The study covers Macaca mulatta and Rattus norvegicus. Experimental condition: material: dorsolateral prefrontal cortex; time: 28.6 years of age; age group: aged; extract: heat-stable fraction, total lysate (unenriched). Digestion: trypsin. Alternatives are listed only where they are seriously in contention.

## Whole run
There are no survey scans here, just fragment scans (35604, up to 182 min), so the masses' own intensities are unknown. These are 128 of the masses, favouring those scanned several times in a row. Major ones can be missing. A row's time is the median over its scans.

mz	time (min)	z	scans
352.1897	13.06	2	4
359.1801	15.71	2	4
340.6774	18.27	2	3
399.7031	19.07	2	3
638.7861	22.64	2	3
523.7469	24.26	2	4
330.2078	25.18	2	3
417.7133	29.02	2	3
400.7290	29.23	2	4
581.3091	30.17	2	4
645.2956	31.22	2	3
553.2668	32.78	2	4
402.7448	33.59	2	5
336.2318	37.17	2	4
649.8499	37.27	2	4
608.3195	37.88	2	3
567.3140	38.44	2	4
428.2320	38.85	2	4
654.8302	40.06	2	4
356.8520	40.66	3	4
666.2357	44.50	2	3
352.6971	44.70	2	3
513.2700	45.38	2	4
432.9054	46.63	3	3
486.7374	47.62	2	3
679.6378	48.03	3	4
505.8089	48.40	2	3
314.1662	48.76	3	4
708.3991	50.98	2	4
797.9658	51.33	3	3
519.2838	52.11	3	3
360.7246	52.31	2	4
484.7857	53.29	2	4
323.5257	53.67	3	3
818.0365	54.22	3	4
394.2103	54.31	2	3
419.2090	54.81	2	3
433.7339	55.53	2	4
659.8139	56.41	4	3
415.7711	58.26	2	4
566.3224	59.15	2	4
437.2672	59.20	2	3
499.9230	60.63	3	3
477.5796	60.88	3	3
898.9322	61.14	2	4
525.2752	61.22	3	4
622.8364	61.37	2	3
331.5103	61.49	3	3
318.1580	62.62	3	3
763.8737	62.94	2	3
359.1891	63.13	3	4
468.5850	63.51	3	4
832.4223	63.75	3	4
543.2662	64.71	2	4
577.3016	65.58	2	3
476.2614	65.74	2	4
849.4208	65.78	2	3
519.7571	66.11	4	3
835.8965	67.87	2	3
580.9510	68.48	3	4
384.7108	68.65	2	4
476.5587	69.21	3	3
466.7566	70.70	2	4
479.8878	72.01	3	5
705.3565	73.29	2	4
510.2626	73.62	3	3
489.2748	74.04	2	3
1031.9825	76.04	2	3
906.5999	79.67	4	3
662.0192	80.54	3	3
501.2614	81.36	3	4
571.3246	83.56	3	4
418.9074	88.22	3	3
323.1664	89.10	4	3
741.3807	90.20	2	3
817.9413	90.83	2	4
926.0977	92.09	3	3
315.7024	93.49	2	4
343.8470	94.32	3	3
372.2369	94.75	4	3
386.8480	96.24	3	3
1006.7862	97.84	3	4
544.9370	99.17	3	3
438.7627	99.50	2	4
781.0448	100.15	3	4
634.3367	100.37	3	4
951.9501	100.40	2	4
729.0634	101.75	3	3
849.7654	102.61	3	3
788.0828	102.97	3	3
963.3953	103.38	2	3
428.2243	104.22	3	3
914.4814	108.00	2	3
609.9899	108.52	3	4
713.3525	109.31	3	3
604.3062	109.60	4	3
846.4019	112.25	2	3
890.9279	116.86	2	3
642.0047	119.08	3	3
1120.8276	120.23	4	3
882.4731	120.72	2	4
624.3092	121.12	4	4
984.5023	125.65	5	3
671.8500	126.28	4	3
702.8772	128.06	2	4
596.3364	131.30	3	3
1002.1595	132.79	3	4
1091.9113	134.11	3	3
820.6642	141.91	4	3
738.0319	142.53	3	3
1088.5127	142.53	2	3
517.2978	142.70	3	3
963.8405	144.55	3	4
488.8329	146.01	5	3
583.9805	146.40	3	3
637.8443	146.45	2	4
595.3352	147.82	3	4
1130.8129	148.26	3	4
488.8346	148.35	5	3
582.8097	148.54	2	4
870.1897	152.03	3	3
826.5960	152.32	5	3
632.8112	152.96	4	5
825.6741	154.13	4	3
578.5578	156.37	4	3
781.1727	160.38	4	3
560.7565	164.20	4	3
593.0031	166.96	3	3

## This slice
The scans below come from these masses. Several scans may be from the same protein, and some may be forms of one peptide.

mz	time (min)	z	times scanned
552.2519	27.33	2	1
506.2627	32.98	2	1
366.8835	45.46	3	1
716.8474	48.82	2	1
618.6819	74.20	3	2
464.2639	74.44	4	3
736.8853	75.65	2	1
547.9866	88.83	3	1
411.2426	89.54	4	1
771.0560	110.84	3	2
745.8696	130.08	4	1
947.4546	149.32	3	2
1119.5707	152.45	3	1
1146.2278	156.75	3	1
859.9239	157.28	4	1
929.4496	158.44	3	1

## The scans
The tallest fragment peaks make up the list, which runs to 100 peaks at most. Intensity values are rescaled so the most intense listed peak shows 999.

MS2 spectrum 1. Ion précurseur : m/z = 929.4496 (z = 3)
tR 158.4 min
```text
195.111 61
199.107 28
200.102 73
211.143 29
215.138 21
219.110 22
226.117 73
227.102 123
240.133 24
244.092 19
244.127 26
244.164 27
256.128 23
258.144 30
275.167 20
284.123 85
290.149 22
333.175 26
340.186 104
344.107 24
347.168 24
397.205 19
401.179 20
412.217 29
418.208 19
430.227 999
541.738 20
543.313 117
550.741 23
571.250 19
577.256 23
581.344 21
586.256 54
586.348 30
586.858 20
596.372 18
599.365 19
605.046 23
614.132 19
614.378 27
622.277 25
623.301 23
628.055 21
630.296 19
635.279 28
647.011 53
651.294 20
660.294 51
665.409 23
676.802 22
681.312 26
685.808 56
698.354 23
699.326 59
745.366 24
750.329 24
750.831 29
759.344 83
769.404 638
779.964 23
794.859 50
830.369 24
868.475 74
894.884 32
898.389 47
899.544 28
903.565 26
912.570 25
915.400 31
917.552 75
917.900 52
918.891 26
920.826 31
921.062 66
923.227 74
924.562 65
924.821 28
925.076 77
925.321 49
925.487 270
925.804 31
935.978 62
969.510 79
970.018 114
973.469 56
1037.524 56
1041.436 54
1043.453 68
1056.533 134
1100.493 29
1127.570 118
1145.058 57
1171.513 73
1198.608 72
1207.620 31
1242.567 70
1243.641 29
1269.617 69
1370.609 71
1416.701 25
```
Rank 1: TPHCFLTDQGAAQFAAAMGVPEIPGEK
Est. probability: 0.99
Alternative assignments: -
Protein: Isoaspartyl peptidase/L-asparaginase (ASRGL1, F6SYY2)
Assignments: 430.23 = y4 | 769.40 = y7 | 925.49 = y9 | 1056.53 = y10 | 227.10 = internal PE | 1127.57 = y11 | 543.31 = y5 | 340.19 = internal PEI | 284.12 = internal PGE | 759.34 = b14²⁺ | 868.48 = y8 | 1171.51 = b11 | 200.10 = internal AQ | 1198.61 = y12 | 1370.61 = b13 | 1242.57 = b12 | 1043.45 = b9 | 699.33 = b6 | 685.81 = b13²⁺ | 586.26 = b11²⁺ | 794.86 = b15²⁺ | 915.40 = b8 | 258.14 = y2-H2O | 211.14 = internal IP | 412.22 = y4-H2O | 1100.49 = b10 | 750.83 = b14-NH3²⁺ | 199.11 = b2 | 681.31 = b6-H2O | 333.18 = y3 | 1416.70 = y14 | 830.37 = b16²⁺ | 347.17 = internal AQF | 750.33 = b14-H2O²⁺ | 550.74 = b10²⁺ | 577.26 = b11-H2O²⁺ | 623.30 = internal PEIPGE | 219.11 = internal FA | 290.15 = internal FAA | 676.80 = b13-H2O²⁺ | 215.14 = internal LT | 541.74 = b10-H2O²⁺ | 418.21 = internal AAQF | 397.21 = internal EIPG | 244.09 = internal DQ

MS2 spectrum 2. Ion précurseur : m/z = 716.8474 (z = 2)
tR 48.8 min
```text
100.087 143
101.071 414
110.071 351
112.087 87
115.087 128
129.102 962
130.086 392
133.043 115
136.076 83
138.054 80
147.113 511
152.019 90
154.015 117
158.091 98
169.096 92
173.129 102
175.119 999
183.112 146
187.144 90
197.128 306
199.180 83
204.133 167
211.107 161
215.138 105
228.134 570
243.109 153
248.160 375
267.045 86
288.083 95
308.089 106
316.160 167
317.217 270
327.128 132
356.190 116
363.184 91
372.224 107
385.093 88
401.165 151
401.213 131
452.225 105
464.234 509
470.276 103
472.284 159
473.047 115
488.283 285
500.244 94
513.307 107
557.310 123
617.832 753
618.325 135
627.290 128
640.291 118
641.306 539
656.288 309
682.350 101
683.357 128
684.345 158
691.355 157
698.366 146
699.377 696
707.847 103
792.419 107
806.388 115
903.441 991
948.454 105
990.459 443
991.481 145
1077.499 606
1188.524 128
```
Rank 1: LNQSSPDNITDTK
Est. probability: 0.99
Alternative assignments: -
Protein: Calmodulin regulated spectrin associated protein family member 2 (CAMSAP2, F6VME1)
Assignments: 903.44 = y8 | 129.10 = y1-H2O | 1077.50 = y10 | 228.13 = b2 | 147.11 = y1 | 464.23 = y4 | 990.46 = y9 | 101.07 = immonium Q | 130.09 = y1-NH3 | 248.16 = y2 | 656.29 = internal PDNITD | 211.11 = b2-NH3 | 691.36 = y6 | 327.13 = internal PDN | 1188.52 = y11-NH3 | 356.19 = b3 | 806.39 = y7 | 452.23 = y8²⁺ | 707.85 = parent-H2O²⁺ | 363.18 = y3

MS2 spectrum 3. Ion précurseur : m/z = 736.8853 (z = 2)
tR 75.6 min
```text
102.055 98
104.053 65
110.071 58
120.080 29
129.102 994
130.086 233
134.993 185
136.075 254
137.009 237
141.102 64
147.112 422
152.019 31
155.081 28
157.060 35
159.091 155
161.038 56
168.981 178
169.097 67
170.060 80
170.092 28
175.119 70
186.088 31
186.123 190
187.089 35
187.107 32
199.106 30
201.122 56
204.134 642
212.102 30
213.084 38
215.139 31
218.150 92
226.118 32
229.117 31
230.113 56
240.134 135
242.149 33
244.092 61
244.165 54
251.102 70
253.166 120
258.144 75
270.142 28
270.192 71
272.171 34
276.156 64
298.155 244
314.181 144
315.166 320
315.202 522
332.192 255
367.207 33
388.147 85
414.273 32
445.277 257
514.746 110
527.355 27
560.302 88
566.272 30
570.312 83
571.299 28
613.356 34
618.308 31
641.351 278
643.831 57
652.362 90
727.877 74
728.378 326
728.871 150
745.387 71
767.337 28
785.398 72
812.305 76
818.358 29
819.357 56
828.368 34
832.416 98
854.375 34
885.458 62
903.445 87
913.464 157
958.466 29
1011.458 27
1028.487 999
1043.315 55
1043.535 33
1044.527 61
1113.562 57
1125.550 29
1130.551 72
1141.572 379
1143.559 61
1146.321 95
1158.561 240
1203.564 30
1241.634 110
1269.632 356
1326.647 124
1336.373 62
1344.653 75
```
Rank 1: LRNWASGQDLQGK
Est. probability: 0.99
Alternative assignments: -
Protein: NADH dehydrogenase [ubiquinone] 1 alpha subcomplex subunit 7 (EGK_10039, A0A8J8XV89)
Assignments: 1028.49 = b9 | 129.10 = y1-H2O | 204.13 = y2 | 147.11 = y1 | 1141.57 = b10 | 1269.63 = b11 | 728.38 = b6 | 315.17 = y3-NH3 | 641.35 = b5 | 445.28 = y4 | 332.19 = y3 | 130.09 = y1-NH3 | 186.12 = y2-H2O | 913.46 = b8 | 159.09 = immonium W | 314.18 = y3-H2O | 1326.65 = b12 | 253.17 = b2-NH3 | 514.75 = b9²⁺ | 1241.63 = a11 | 832.42 = y8 | 560.30 = y5 | 903.45 = y9 | 388.15 = internal SGQD | 570.31 = b4 | 727.88 = parent-H2O²⁺ | 785.40 = b7 | 270.19 = b2 | 745.39 = y7 | 244.09 = internal QD | 201.12 = internal DL-CO | 613.36 = a5 | 242.15 = internal LQ | 367.21 = b3-NH3 | 187.11 = y2-NH3 | 229.12 = internal DL | 186.09 = internal GQ | 1203.56 = y11 | 1011.46 = b9-NH3

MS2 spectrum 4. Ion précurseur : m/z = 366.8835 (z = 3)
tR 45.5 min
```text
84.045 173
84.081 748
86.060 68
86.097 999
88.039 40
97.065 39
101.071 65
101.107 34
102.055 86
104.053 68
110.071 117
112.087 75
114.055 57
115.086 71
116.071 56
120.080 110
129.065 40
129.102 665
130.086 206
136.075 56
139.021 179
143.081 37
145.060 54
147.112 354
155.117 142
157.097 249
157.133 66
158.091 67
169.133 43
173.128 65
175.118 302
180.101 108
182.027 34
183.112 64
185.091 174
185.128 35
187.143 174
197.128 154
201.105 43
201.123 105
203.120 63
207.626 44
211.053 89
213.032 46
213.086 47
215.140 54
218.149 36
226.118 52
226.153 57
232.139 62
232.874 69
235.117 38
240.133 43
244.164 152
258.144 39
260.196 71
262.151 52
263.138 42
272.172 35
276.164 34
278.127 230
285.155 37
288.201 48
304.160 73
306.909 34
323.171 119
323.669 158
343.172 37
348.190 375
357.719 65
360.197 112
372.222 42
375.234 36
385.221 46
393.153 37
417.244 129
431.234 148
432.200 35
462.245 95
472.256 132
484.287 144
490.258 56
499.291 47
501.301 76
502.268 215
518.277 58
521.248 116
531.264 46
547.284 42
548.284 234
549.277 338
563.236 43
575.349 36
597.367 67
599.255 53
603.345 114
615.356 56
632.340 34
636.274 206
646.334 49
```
Rank 1: KAQGVLAAQGR
Est. probability: 0.99
Alternative assignments: -
Protein: Laminin subunit beta-2 (LAMB2, I0FRM8)
Assignments: 86.10 = immonium L/I | 84.08 = immonium K-NH3 | 175.12 = y1 | 502.27 = y5 | 84.05 = immonium Q-NH3 | 431.23 = y4 | 484.29 = b5 | 360.20 = y3 | 112.09 = immonium R-NH3 | 158.09 = y1-NH3 | 597.37 = b6 | 357.72 = y7²⁺ | 101.07 = immonium Q | 183.11 = b2-NH3 | 232.14 = y2 | 615.36 = y6 | 385.22 = b4 | 343.17 = y3-NH3 | 285.16 = internal QGV | 101.11 = a1

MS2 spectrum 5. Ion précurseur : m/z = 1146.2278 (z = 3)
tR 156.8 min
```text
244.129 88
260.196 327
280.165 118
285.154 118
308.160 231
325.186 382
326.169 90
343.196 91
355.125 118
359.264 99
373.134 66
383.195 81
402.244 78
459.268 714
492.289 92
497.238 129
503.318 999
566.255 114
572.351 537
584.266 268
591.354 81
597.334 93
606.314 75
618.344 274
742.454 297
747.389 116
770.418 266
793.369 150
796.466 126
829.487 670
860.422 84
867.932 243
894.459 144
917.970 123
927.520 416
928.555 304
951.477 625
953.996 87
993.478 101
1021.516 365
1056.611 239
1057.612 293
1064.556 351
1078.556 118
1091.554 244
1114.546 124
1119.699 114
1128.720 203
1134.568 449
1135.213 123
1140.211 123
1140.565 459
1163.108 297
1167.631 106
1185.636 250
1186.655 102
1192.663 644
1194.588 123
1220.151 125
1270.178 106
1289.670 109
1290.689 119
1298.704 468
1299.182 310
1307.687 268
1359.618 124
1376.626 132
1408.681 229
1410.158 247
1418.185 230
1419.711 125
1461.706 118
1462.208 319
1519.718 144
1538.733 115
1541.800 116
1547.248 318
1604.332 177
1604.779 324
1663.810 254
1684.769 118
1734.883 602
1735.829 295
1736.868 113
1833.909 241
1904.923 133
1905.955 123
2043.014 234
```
Rank 1: QTIGNS[Phospho]C[Carbamidomethyl]GTIGLIHAVANNQDKLGFEDGSVLK
Est. probability: 0.55
Alternative assignments: QTIGNSC[Carbamidomethyl]GT[Phospho]IGLIHAVANNQDKLGFEDGSVLK (prob. 0.40)
Protein: Ubiquitin carboxyl-terminal hydrolase (UCHL1, A0A1D5RBB0)
Assignments under the best match: 503.32 = y5 | 1192.66 = y11 | 951.48 = y9 | 1734.88 = y16 | 1298.70 = y25²⁺ | 325.19 = b3-H2O | 1021.52 = y19²⁺ | 1064.56 = y10 | 260.20 = y2 | 1462.21 = y27²⁺ | 1163.11 = y22²⁺ | 618.34 = y6 | 1307.69 = y12 | 1663.81 = y15 | 1410.16 = b26²⁺ | 867.93 = y16²⁺ | 1833.91 = y17 | 793.37 = b15-H2O²⁺ | 894.46 = y8 | 497.24 = b5-NH3 | 1194.59 = b23-H3PO4²⁺ | 1140.21 = parent-H2O³⁺ | 1684.77 = b16-H2O | 285.15 = internal IGN | 747.39 = y7 | 1538.73 = y29-H2O²⁺ | 1289.67 = y12-H2O | 1270.18 = y24²⁺ | 359.26 = y3 | 343.20 = b3 | 326.17 = b3-NH3 | 244.13 = internal DK | 383.20 = b4-NH3

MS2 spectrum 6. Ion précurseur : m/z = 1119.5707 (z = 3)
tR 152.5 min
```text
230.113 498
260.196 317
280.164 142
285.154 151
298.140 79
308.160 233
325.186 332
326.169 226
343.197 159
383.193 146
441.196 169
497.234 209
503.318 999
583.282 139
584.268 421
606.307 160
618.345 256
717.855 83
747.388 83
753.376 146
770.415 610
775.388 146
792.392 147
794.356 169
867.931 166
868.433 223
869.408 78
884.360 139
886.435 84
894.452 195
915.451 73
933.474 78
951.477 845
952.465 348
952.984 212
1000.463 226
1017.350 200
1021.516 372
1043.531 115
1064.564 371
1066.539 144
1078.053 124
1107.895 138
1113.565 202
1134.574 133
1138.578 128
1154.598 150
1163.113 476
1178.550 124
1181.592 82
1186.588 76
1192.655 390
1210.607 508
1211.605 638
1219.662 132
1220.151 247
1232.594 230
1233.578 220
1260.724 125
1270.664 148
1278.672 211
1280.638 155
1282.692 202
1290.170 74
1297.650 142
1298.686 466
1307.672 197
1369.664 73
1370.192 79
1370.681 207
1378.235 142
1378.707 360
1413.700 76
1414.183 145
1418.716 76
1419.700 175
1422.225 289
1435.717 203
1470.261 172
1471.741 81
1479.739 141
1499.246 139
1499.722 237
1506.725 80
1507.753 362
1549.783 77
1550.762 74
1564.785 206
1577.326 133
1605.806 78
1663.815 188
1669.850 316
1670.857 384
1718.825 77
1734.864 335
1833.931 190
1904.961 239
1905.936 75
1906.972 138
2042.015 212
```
Rank 1: QTIGNSC[Carbamidomethyl]GTIGLIHAVANNQDKLGFEDGSVLK
Est. probability: 0.99
Alternative assignments: -
Protein: Ubiquitin carboxyl-terminal hydrolase (UCHL1, A0A1D5RBB0)
Assignments: 503.32 = y5 | 951.48 = y9 | 230.11 = b2 | 1163.11 = y22²⁺ | 1298.69 = y25²⁺ | 584.27 = b6-NH3 | 1192.66 = y11 | 1021.52 = y19²⁺ | 1064.56 = y10 | 1507.75 = y29²⁺ | 1378.71 = y26²⁺ | 952.47 = b19-H2O²⁺ | 1734.86 = y16 | 325.19 = b3-H2O | 260.20 = y2 | 1422.23 = y27²⁺ | 618.35 = y6 | 1904.96 = y18 | 1499.72 = b29²⁺ | 326.17 = b3-NH3 | 868.43 = y16²⁺ isotope | 952.98 = y18²⁺ | 2042.02 = y19 | 497.23 = b5-NH3 | 1435.72 = y13 | 1113.57 = parent-H2O³⁺ | 1307.67 = y12 | 894.45 = y8 | 1833.93 = y17 | 1663.82 = y15 | 1470.26 = y28-H2O²⁺ | 867.93 = y16²⁺ | 343.20 = b3 | 285.15 = internal IGN | 1154.60 = y22-NH3²⁺ | 383.19 = b4-NH3 | 753.38 = b15-H2O²⁺ | 775.39 = y14²⁺ | 1297.65 = b13-H2O | 583.28 = b6-H2O | 1499.25 = y29-NH3²⁺ | 1219.66 = y23²⁺ | 1138.58 = b22-NH3²⁺ | 1078.05 = y20²⁺ | 747.39 = y7 | 717.86 = b14-H2O²⁺ | 1506.73 = b15-NH3 | 1370.19 = b26²⁺ | 933.47 = y9-H2O | 1605.81 = b31²⁺ | 1549.78 = y14 | 1413.70 = y27-NH3²⁺ | 1418.72 = y13-NH3 | 1290.17 = y25-NH3²⁺

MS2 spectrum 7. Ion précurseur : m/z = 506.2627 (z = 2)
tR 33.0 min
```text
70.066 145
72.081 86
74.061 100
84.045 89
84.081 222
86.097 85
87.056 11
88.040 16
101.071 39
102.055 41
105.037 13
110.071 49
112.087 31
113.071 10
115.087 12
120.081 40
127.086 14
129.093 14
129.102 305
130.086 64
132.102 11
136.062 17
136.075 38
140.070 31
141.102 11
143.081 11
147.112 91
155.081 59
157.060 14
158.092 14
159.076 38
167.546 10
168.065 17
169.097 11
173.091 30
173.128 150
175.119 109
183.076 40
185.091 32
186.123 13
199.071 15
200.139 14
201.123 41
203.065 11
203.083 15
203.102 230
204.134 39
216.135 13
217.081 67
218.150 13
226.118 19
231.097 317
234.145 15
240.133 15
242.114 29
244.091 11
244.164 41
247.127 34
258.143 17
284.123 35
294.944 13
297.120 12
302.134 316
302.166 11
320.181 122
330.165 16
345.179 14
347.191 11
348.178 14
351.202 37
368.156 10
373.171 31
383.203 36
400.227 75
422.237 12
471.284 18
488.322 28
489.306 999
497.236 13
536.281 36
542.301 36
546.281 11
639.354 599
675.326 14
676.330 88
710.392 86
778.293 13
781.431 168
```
Rank 1: TEAAPAAPQR
Est. probability: 0.99
Alternative assignments: -
Protein: BAG family molecular chaperone regulator 3 (BAG3, H9ZFL5)
Assignments: 639.35 = y6 | 231.10 = b2 | 302.13 = b3 | 203.10 = a2 | 781.43 = y8 | 70.07 = immonium P | 320.18 = y6²⁺ | 175.12 = y1 | 74.06 = a1 | 84.05 = immonium E-H2O | 710.39 = y7 | 400.23 = y3 | 102.06 = immonium E | 101.07 = immonium Q | 383.20 = y3-NH3 | 542.30 = y5 | 284.12 = b3-H2O | 112.09 = immonium R-NH3 | 373.17 = b4 | 226.12 = internal PQ | 240.13 = internal AAP | 158.09 = y1-NH3 | 115.09 = internal AA-CO | 143.08 = internal AA | 169.10 = internal AP | 141.10 = internal AP-CO

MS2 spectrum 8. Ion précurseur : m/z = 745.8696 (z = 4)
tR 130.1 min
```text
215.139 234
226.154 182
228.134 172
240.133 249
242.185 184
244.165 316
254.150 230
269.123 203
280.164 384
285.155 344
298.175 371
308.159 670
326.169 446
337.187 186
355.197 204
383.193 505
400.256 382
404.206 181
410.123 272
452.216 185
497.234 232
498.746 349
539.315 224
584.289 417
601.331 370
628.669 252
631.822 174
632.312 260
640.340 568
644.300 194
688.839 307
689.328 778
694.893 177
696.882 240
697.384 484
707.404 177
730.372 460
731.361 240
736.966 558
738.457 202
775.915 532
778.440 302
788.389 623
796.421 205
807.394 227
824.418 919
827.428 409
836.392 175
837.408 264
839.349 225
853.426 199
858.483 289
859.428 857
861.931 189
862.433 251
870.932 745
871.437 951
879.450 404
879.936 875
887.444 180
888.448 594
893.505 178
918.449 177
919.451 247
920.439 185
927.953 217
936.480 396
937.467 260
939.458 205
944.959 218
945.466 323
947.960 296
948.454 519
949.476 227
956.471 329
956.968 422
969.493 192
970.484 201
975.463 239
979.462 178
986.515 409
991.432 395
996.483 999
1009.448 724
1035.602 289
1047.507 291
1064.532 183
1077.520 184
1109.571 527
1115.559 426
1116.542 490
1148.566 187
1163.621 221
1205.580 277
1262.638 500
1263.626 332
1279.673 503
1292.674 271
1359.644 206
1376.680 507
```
Rank 1: VYFMKQTIGN[Deamidated]SC[Carbamidomethyl]GTIGLIHAVANNQDK
Est. probability: 0.40
Alternative assignments: VYFMKQ[Deamidated]TIGNSC[Carbamidomethyl]GTIGLIHAVANNQDK (prob. 0.20); VYFMKQTIGNSC[Carbamidomethyl]GTIGLIHAVANNQDK with an M+1 precursor (prob. 0.10); other (prob. 0.30)
Protein: Ubiquitin carboxyl-terminal hydrolase (UCHL1, A0A1D5RBB0), if the peptide is right
Assignments under the best match: 996.48 = y9 | 859.43 = y8 | 689.33 = y6 | 788.39 = y7 | 640.34 = y12²⁺ | 775.92 = y15²⁺ | 1109.57 = y10 | 948.45 = y18-NH3²⁺ | 1279.67 = y12 | 1262.64 = y12-NH3 | 326.17 = b5-H2O²⁺ | 956.97 = y18²⁺ | 498.75 = y9²⁺ | 285.16 = internal VAN | 945.47 = b26³⁺ | 947.96 = y18-H2O²⁺ | 696.88 = y13²⁺ | 927.95 = b17-NH3²⁺ | 979.46 = y9-NH3 | 631.82 = y12-NH3²⁺

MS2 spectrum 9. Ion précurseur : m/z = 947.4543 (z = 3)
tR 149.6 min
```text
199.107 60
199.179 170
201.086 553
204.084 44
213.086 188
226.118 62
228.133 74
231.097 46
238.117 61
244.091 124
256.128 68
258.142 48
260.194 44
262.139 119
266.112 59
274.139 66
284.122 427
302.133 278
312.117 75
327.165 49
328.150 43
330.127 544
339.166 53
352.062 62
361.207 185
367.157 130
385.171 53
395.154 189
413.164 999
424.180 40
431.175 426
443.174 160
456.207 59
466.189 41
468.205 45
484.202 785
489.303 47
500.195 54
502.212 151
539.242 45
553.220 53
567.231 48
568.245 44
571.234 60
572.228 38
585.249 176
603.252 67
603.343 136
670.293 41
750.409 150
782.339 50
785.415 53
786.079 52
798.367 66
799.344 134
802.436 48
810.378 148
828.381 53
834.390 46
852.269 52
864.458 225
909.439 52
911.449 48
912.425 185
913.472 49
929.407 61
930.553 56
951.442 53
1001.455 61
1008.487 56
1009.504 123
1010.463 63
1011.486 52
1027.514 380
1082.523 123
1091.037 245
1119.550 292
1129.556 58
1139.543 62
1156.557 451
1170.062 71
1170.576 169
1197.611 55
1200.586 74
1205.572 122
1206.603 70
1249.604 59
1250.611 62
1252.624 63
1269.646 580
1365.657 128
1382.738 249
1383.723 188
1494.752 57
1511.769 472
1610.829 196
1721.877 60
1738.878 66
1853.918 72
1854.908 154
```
Rank 1: [Acetyl]-SAETATGPTEDQVEILEYNFNKVDK
Est. probability: 0.99
Alternative assignments: -
Protein: Homeodomain-only protein (HOPX, F7EU22)
Assignments: 413.16 = b4-H2O | 484.20 = b5-H2O | 1269.65 = y10 | 201.09 = b2 | 330.13 = b3 | 1511.77 = y12 | 1156.56 = y9 | 431.18 = b4 | 1027.51 = y8 | 1119.55 = y19²⁺ | 302.13 = a3 | 1382.74 = y11 | 1091.04 = y18²⁺ | 864.46 = y7 | 1610.83 = y13 | 213.09 = internal ET-H2O | 361.21 = y3 | 585.25 = b6-H2O | 443.17 = internal PTED | 1854.91 = y15 isotope | 502.21 = b5 | 750.41 = y6 | 603.34 = y5 | 244.09 = internal DQ | 1082.52 = y18-NH3²⁺ | 1009.50 = y8-H2O | 1205.57 = y21²⁺ | 262.14 = y2 | 312.12 = b3-H2O | 228.13 = internal QV | 1853.92 = y15 | 1170.06 = y20²⁺ | 256.13 = internal TGP | 603.25 = b6 | 1738.88 = y14 | 274.14 = internal TAT | 1252.62 = y10-NH3 | 1139.54 = y9-NH3 | 238.12 = internal TGP-H2O | 571.23 = internal PTEDQ | 199.11 = internal PT | 1721.88 = y14-NH3 | 1494.75 = y12-NH3 | 385.17 = internal GPTE | 327.17 = internal ATGP | 489.30 = y4 | 231.10 = internal ET | 328.15 = internal PTE

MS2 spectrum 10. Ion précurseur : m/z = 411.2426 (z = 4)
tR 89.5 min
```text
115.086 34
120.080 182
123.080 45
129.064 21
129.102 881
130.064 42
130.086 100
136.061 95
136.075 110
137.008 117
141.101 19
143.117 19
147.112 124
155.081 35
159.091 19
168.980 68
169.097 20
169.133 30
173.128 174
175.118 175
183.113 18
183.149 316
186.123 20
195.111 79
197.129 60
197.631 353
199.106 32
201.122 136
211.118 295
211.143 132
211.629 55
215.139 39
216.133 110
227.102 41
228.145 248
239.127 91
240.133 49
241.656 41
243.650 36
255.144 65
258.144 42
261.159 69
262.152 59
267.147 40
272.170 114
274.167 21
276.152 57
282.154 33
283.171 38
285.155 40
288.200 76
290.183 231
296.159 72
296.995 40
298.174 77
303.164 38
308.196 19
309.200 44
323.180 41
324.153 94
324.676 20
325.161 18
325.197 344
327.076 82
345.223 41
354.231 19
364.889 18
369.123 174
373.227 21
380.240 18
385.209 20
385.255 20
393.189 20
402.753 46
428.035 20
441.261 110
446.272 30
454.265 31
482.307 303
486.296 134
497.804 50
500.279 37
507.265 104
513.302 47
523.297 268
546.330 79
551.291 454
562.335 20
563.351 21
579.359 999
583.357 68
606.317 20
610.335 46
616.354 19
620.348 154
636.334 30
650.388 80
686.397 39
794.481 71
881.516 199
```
Rank 1: ARPPEPLSSKPPLPR
Est. probability: 0.99
Alternative assignments: -
Protein: CRACD like (CRACDL, A0A1D5Q703)
Assignments: 579.36 = y5 | 551.29 = b5 | 325.20 = b3 | 183.15 = internal PL-CO | 482.31 = y4 | 211.12 = b2-NH3 | 523.30 = b10-H2O²⁺ | 228.15 = b2 | 290.18 = y5²⁺ | 881.52 = y8 | 175.12 = y1 | 173.13 = internal LS-CO | 620.35 = b12-H2O²⁺ | 201.12 = internal LS | 211.14 = internal PL | 272.17 = y2 | 216.13 = internal SK | 441.26 = y8²⁺ | 324.15 = internal PPE | 546.33 = y10²⁺ | 195.11 = internal PP | 298.17 = internal PLS | 794.48 = y7 | 255.14 = y2-NH3 | 276.15 = b5²⁺ | 211.63 = b4²⁺ | 497.80 = y9²⁺ | 513.30 = internal PLSSK | 241.66 = y4²⁺ | 227.10 = internal PE | 285.16 = internal SSK-H2O | 267.15 = b5-H2O²⁺ | 303.16 = internal SSK | 199.11 = internal PE-CO | 562.34 = y5-NH3 | 385.21 = internal PLSS | 324.68 = b6²⁺ | 385.26 = y3 | 354.23 = y6²⁺ | 308.20 = internal PPL | 183.11 = internal LS-H2O

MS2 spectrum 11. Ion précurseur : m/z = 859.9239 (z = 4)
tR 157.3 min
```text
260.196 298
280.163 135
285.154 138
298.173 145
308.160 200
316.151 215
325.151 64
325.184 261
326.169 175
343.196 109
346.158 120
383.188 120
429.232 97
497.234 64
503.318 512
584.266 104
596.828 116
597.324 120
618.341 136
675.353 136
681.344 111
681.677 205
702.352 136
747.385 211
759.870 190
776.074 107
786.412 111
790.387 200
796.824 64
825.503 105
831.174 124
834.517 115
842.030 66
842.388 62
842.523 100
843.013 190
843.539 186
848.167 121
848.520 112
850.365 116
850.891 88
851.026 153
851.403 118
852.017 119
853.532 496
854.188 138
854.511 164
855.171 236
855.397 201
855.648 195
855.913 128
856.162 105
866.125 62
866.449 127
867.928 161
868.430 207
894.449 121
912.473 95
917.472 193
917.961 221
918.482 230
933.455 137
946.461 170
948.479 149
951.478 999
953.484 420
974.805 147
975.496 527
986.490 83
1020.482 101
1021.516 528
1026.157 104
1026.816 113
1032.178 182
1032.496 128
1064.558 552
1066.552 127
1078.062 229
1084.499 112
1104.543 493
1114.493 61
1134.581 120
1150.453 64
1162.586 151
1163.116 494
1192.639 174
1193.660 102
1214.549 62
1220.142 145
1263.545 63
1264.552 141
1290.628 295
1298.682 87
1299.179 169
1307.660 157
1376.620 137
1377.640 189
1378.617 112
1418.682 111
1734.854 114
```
Compared with scan 6, the neutral mass is about 79.98 Da heavier. The peaks in common include scan 6's y10, y11, y12, y16, y16²⁺, y19²⁺, y20²⁺ and y22²⁺. Shifted by that mass, divided by the ion's charge: scan 6's y26²⁺ to 1418.68.
Rank 1: QTIGNSC[Carbamidomethyl]GT[Phospho]IGLIHAVANNQDKLGFEDGSVLK
Est. probability: 0.65
Alternative assignments: QTIGNS[Phospho]C[Carbamidomethyl]GTIGLIHAVANNQDKLGFEDGSVLK (prob. 0.35)
Protein: Ubiquitin carboxyl-terminal hydrolase (UCHL1, A0A1D5RBB0)
Assignments under the best match: 951.48 = y9 | 1064.56 = y10 | 1021.52 = y19²⁺ | 503.32 = y5 | 1163.12 = y22²⁺ | 260.20 = y2 | 325.18 = b3-H2O | 1078.06 = y20²⁺ | 747.39 = y7 | 868.43 = y16²⁺ isotope | 681.68 = y19³⁺ isotope | 855.65 = parent-NH3⁴⁺ | 917.47 = y17²⁺ | 1377.64 = b13-H2O | 1032.18 = y29³⁺ | 326.17 = b3-NH3 | 1192.64 = y11 | 867.93 = y16²⁺ | 1307.66 = y12 | 1264.55 = b12-H2O | 285.15 = internal IGN | 933.46 = y9-H2O | 618.34 = y6 | 894.45 = y8 | 383.19 = b4-NH3 | 597.32 = y11²⁺ isotope | 1134.58 = y21²⁺ | 596.83 = y11²⁺ | 1734.85 = y16 | 1026.82 = b29³⁺ | 1378.62 = b13-NH3 | 1418.68 = y26²⁺ | 681.34 = y19³⁺ | 343.20 = b3 | 584.27 = b6-NH3 | 497.23 = b5-NH3 | 1114.49 = b21-NH3²⁺

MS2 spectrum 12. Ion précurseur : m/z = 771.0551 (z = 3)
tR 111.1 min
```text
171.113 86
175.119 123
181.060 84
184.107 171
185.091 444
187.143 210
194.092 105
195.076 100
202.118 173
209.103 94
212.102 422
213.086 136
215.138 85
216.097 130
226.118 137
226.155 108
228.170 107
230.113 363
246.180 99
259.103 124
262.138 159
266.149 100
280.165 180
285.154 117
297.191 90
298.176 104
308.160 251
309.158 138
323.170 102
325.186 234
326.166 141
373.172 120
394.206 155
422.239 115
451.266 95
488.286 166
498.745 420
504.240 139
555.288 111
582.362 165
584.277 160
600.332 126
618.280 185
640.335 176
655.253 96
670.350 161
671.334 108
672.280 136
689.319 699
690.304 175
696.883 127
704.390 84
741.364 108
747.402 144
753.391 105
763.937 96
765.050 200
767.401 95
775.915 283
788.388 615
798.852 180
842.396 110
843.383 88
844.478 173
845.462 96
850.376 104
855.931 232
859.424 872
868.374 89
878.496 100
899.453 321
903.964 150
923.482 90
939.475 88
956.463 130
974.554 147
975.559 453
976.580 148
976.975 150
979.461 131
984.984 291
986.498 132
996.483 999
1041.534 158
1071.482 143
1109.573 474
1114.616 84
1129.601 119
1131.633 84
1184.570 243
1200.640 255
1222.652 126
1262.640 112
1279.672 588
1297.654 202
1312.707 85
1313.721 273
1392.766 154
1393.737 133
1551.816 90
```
Compared with scan 6, the neutral mass is about 1045.55 Da lighter. The peaks in common include that scan's b2. Shifted by that mass: scan 6's y14 to 504.24 (y4 here), y15 to 618.28 (y5 here), y16 to 689.32 (y6 here), y17 to 788.39 (y7 here), y18 to 859.42 (y8 here).
Rank 1: QTIGNSC[Carbamidomethyl]GTIGLIHAVANNQDK
Est. probability: 0.99
Alternative assignments: -
Protein: Ubiquitin carboxyl-terminal hydrolase (UCHL1, A0A1D5RBB0)
Assignments: 996.48 = y9 | 859.42 = y8 | 689.32 = y6 | 788.39 = y7 | 1279.67 = y12 | 1109.57 = y10 | 212.10 = b2-H2O | 498.75 = y9²⁺ | 230.11 = b2 | 899.45 = y17²⁺ | 984.98 = y19²⁺ | 775.92 = y15²⁺ | 1184.57 = b12-H2O | 325.19 = b3-H2O | 855.93 = y16²⁺ | 187.14 = internal TI-CO | 1297.65 = b13-H2O | 765.05 = parent-H2O³⁺ | 618.28 = y5 | 640.34 = y12²⁺ | 202.12 = a2 | 262.14 = y2 | 1392.77 = y13 | 747.40 = y14²⁺ | 1071.48 = b11-H2O | 326.17 = b3-NH3 | 504.24 = y4 | 213.09 = b2-NH3 | 979.46 = y9-NH3 | 956.46 = y18²⁺ | 696.88 = y13²⁺ | 1222.65 = y11 | 259.10 = internal GNS | 373.17 = y3-NH3 | 285.15 = internal IGN | 1262.64 = y12-NH3 | 555.29 = y10²⁺ | 842.40 = y8-NH3 | 767.40 = y15-NH3²⁺ | 209.10 = internal HA | 171.11 = internal IG | 215.14 = internal TI

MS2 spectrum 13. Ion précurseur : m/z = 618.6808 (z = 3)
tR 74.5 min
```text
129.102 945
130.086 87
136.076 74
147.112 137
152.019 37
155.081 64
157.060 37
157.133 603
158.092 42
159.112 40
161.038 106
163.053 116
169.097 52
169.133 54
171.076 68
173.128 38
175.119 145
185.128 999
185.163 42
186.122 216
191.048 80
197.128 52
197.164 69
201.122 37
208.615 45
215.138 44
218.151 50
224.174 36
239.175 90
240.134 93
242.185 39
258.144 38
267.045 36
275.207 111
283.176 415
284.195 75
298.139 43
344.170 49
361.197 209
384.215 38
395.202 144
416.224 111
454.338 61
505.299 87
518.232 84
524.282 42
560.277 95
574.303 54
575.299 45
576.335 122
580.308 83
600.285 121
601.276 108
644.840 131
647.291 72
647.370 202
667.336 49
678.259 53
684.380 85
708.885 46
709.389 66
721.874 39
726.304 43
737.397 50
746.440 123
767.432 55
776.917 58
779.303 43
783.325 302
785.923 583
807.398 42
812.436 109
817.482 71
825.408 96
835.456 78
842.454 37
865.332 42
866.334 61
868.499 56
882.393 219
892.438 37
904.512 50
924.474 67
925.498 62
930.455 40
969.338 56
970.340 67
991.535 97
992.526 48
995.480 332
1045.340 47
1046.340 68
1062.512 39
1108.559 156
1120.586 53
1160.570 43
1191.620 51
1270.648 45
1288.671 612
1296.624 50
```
Rank 1: ALVPGKPAESSAVAATEKK
Est. probability: 0.99
Alternative assignments: -
Protein: NADH dehydrogenase [ubiquinone] 1 alpha subcomplex subunit 7 (EGK_10039, A0A8J8XV89)
Assignments: 185.13 = b2 | 129.10 = y1-H2O | 1288.67 = y13 | 157.13 = a2 | 785.92 = y16²⁺ | 283.18 = internal PGK | 647.37 = y6 | 147.11 = y1 | 644.84 = y13²⁺ | 746.44 = y7 | 576.34 = y5 | 275.21 = y2 | 991.54 = y10 | 240.13 = internal SAV-H2O | 130.09 = y1-NH3 | 505.30 = y4 | 580.31 = internal PGKPAE | 835.46 = y17²⁺ | 284.20 = b3 | 817.48 = y8 | 709.39 = y14²⁺ isotope | 776.92 = y16-H2O²⁺ | 1120.59 = y11 | 1191.62 = y12 | 904.51 = y9 | 737.40 = y15²⁺ | 708.89 = y14²⁺ | 1270.65 = y13-H2O | 298.14 = internal PAE | 524.28 = y16³⁺ | 258.14 = internal SAV

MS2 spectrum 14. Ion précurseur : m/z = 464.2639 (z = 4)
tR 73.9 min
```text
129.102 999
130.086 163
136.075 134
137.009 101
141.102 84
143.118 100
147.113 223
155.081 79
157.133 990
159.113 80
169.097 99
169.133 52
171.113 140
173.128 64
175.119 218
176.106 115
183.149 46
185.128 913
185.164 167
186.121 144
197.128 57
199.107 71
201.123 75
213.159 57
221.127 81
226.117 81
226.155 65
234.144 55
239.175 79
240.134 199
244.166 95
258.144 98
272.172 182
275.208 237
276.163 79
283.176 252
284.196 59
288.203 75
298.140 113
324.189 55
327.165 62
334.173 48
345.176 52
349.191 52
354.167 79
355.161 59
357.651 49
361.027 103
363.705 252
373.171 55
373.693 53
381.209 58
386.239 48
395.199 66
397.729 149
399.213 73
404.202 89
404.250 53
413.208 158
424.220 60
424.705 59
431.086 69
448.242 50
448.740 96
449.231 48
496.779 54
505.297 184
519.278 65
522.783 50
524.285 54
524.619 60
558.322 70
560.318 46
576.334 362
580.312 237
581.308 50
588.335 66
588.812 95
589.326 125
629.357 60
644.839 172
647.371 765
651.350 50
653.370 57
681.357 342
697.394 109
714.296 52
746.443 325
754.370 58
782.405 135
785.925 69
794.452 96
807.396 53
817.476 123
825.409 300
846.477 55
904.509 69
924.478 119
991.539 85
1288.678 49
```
Same neutral mass as scan 13, in a different charge state. Recurring here: that scan's y7, y8, y9, y10, y13, y13²⁺, y16²⁺ and y16³⁺.
Rank 1: ALVPGKPAESSAVAATEKK
Est. probability: 0.99
Alternative assignments: -
Protein: NADH dehydrogenase [ubiquinone] 1 alpha subcomplex subunit 7 (EGK_10039, A0A8J8XV89)
Assignments: 129.10 = y1-H2O | 157.13 = a2 | 185.13 = b2 | 647.37 = y6 | 576.33 = y5 | 746.44 = y7 | 283.18 = internal PGK | 275.21 = y2 | 580.31 = internal PGKPAE | 147.11 = y1 | 240.13 = internal SAV-H2O | 505.30 = y4 | 644.84 = y13²⁺ | 130.09 = y1-NH3 | 817.48 = y8 | 298.14 = internal PAE | 258.14 = internal SAV | 991.54 = y10 | 558.32 = y5-H2O | 904.51 = y9 | 785.93 = y16²⁺ | 629.36 = y6-H2O | 524.62 = y16³⁺ isotope | 284.20 = b3 | 846.48 = b9-NH3 | 324.19 = y6²⁺ | 373.17 = internal AATE | 524.29 = y16³⁺ | 404.25 = y3 | 345.18 = internal SSAV | 1288.68 = y13 | 386.24 = y3-H2O

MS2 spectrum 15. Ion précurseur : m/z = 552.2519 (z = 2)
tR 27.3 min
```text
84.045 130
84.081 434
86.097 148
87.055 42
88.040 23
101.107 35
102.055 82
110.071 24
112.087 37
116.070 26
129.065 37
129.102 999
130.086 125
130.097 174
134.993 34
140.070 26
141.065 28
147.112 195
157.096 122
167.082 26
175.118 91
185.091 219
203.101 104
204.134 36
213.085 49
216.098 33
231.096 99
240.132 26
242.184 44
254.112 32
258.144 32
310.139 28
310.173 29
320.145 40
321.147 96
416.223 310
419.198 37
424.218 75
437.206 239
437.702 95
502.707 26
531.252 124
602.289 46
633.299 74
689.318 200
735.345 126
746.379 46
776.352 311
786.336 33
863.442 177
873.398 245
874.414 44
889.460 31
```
Rank 1: ETPSSAN[Deamidated]GPSR
Est. probability: 0.99
Alternative assignments: -
Protein: BAG family molecular chaperone regulator 3 (BAG3, H9ZFL5)
Assignments: 776.35 = y8 | 416.22 = y4 | 873.40 = y9 | 437.21 = y9²⁺ | 689.32 = y7 | 84.05 = immonium E-H2O | 531.25 = y5 | 203.10 = a2 | 231.10 = b2 | 175.12 = y1 | 102.06 = a1 | 213.09 = b2-H2O | 602.29 = y6 | 112.09 = immonium R-NH3 | 310.14 = b3-H2O

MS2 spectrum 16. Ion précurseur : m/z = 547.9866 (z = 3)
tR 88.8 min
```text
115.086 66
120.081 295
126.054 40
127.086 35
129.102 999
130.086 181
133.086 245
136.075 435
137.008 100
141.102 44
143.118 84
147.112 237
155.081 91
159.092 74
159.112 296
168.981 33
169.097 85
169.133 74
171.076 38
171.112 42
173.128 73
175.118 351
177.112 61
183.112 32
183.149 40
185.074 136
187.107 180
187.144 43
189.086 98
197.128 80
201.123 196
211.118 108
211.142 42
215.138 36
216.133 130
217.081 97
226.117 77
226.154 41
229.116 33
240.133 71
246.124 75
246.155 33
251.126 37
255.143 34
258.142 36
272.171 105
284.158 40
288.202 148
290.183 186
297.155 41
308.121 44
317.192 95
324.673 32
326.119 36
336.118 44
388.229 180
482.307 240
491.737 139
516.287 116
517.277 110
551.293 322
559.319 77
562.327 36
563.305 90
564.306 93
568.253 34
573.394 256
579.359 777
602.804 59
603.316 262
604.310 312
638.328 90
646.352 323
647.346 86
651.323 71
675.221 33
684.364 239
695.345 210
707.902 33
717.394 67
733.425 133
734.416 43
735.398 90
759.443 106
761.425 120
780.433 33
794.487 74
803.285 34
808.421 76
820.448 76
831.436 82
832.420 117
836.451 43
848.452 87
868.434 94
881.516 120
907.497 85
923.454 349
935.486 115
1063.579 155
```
Same neutral mass as scan 10, at another charge. The peaks in common include that scan's b6²⁺, y1, y2, y4, y5, y5²⁺, y7 and y8.
Rank 1: ARPPEPLSSKPPLPR
Est. probability: 0.99
Alternative assignments: -
Protein: CRACD like (CRACDL, A0A1D5Q703)
Assignments: 579.36 = y5 | 175.12 = y1 | 551.29 = b5 | 482.31 = y4 | 290.18 = y5²⁺ | 1063.58 = b10 | 881.52 = y8 | 761.43 = b7 | 935.49 = b9 | 211.12 = b2-NH3 | 272.17 = y2 | 848.45 = b8 | 907.50 = a9 | 831.44 = b8-NH3 | 794.49 = y7 | 734.42 = b14²⁺ | 562.33 = y5-NH3 | 255.14 = y2-NH3 | 707.90 = y13²⁺ | 324.67 = b6²⁺

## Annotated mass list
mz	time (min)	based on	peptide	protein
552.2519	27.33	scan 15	ETPSSAN[Deamidated]GPSR	BAG3
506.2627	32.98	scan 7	TEAAPAAPQR	BAG3
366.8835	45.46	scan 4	KAQGVLAAQGR	LAMB2
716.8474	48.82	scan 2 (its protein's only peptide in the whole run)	LNQSSPDNITDTK	CAMSAP2 (rests on one peptide)
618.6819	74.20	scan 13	ALVPGKPAESSAVAATEKK	NADH dehydrogenase [ubiquinone] 1 alpha subcomplex subunit 7 (A0A8J8XV89)
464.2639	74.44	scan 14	ALVPGKPAESSAVAATEKK	NADH dehydrogenase [ubiquinone] 1 alpha subcomplex subunit 7 (A0A8J8XV89)
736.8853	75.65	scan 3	LRNWASGQDLQGK	NADH dehydrogenase [ubiquinone] 1 alpha subcomplex subunit 7 (A0A8J8XV89)
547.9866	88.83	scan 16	ARPPEPLSSKPPLPR	CRACDL
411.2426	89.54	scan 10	ARPPEPLSSKPPLPR	CRACDL
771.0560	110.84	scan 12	QTIGNSC[Carbamidomethyl]GTIGLIHAVANNQDK	UCHL1
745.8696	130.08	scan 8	VYFMKQTIGN[Deamidated]SC[Carbamidomethyl]GTIGLIHAVANNQDK (only a guess)	UCHL1, if the peptide is right
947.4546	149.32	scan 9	[Acetyl]-SAETATGPTEDQVEILEYNFNKVDK	HOPX
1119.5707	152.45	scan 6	QTIGNSC[Carbamidomethyl]GTIGLIHAVANNQDKLGFEDGSVLK	UCHL1
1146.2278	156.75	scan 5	QTIGNS[Phospho]C[Carbamidomethyl]GTIGLIHAVANNQDKLGFEDGSVLK (site uncertain)	UCHL1
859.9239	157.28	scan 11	QTIGNSC[Carbamidomethyl]GT[Phospho]IGLIHAVANNQDKLGFEDGSVLK (site uncertain)	UCHL1
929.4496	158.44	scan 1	TPHCFLTDQGAAQFAAAMGVPEIPGEK	ASRGL1

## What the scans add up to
- Scans 3, 13 and 14: 2 peptides of NADH dehydrogenase [ubiquinone] 1 alpha subcomplex subunit 7 (EGK_10039, A0A8J8XV89). These scans cover residues 11-23 and 75-93 of its 113 residues.
- Scans 5, 6, 11 and 12: 2 peptides of Ubiquitin carboxyl-terminal hydrolase (UCHL1, A0A1D5RBB0). These scans cover residues 204-235 of its 343 residues. Scan 8 may belong here too.
- Scans 7 and 15: 2 peptides of BAG family molecular chaperone regulator 3 (BAG3, H9ZFL5). These scans cover residues 61-71 and 124-133 of its 575 residues.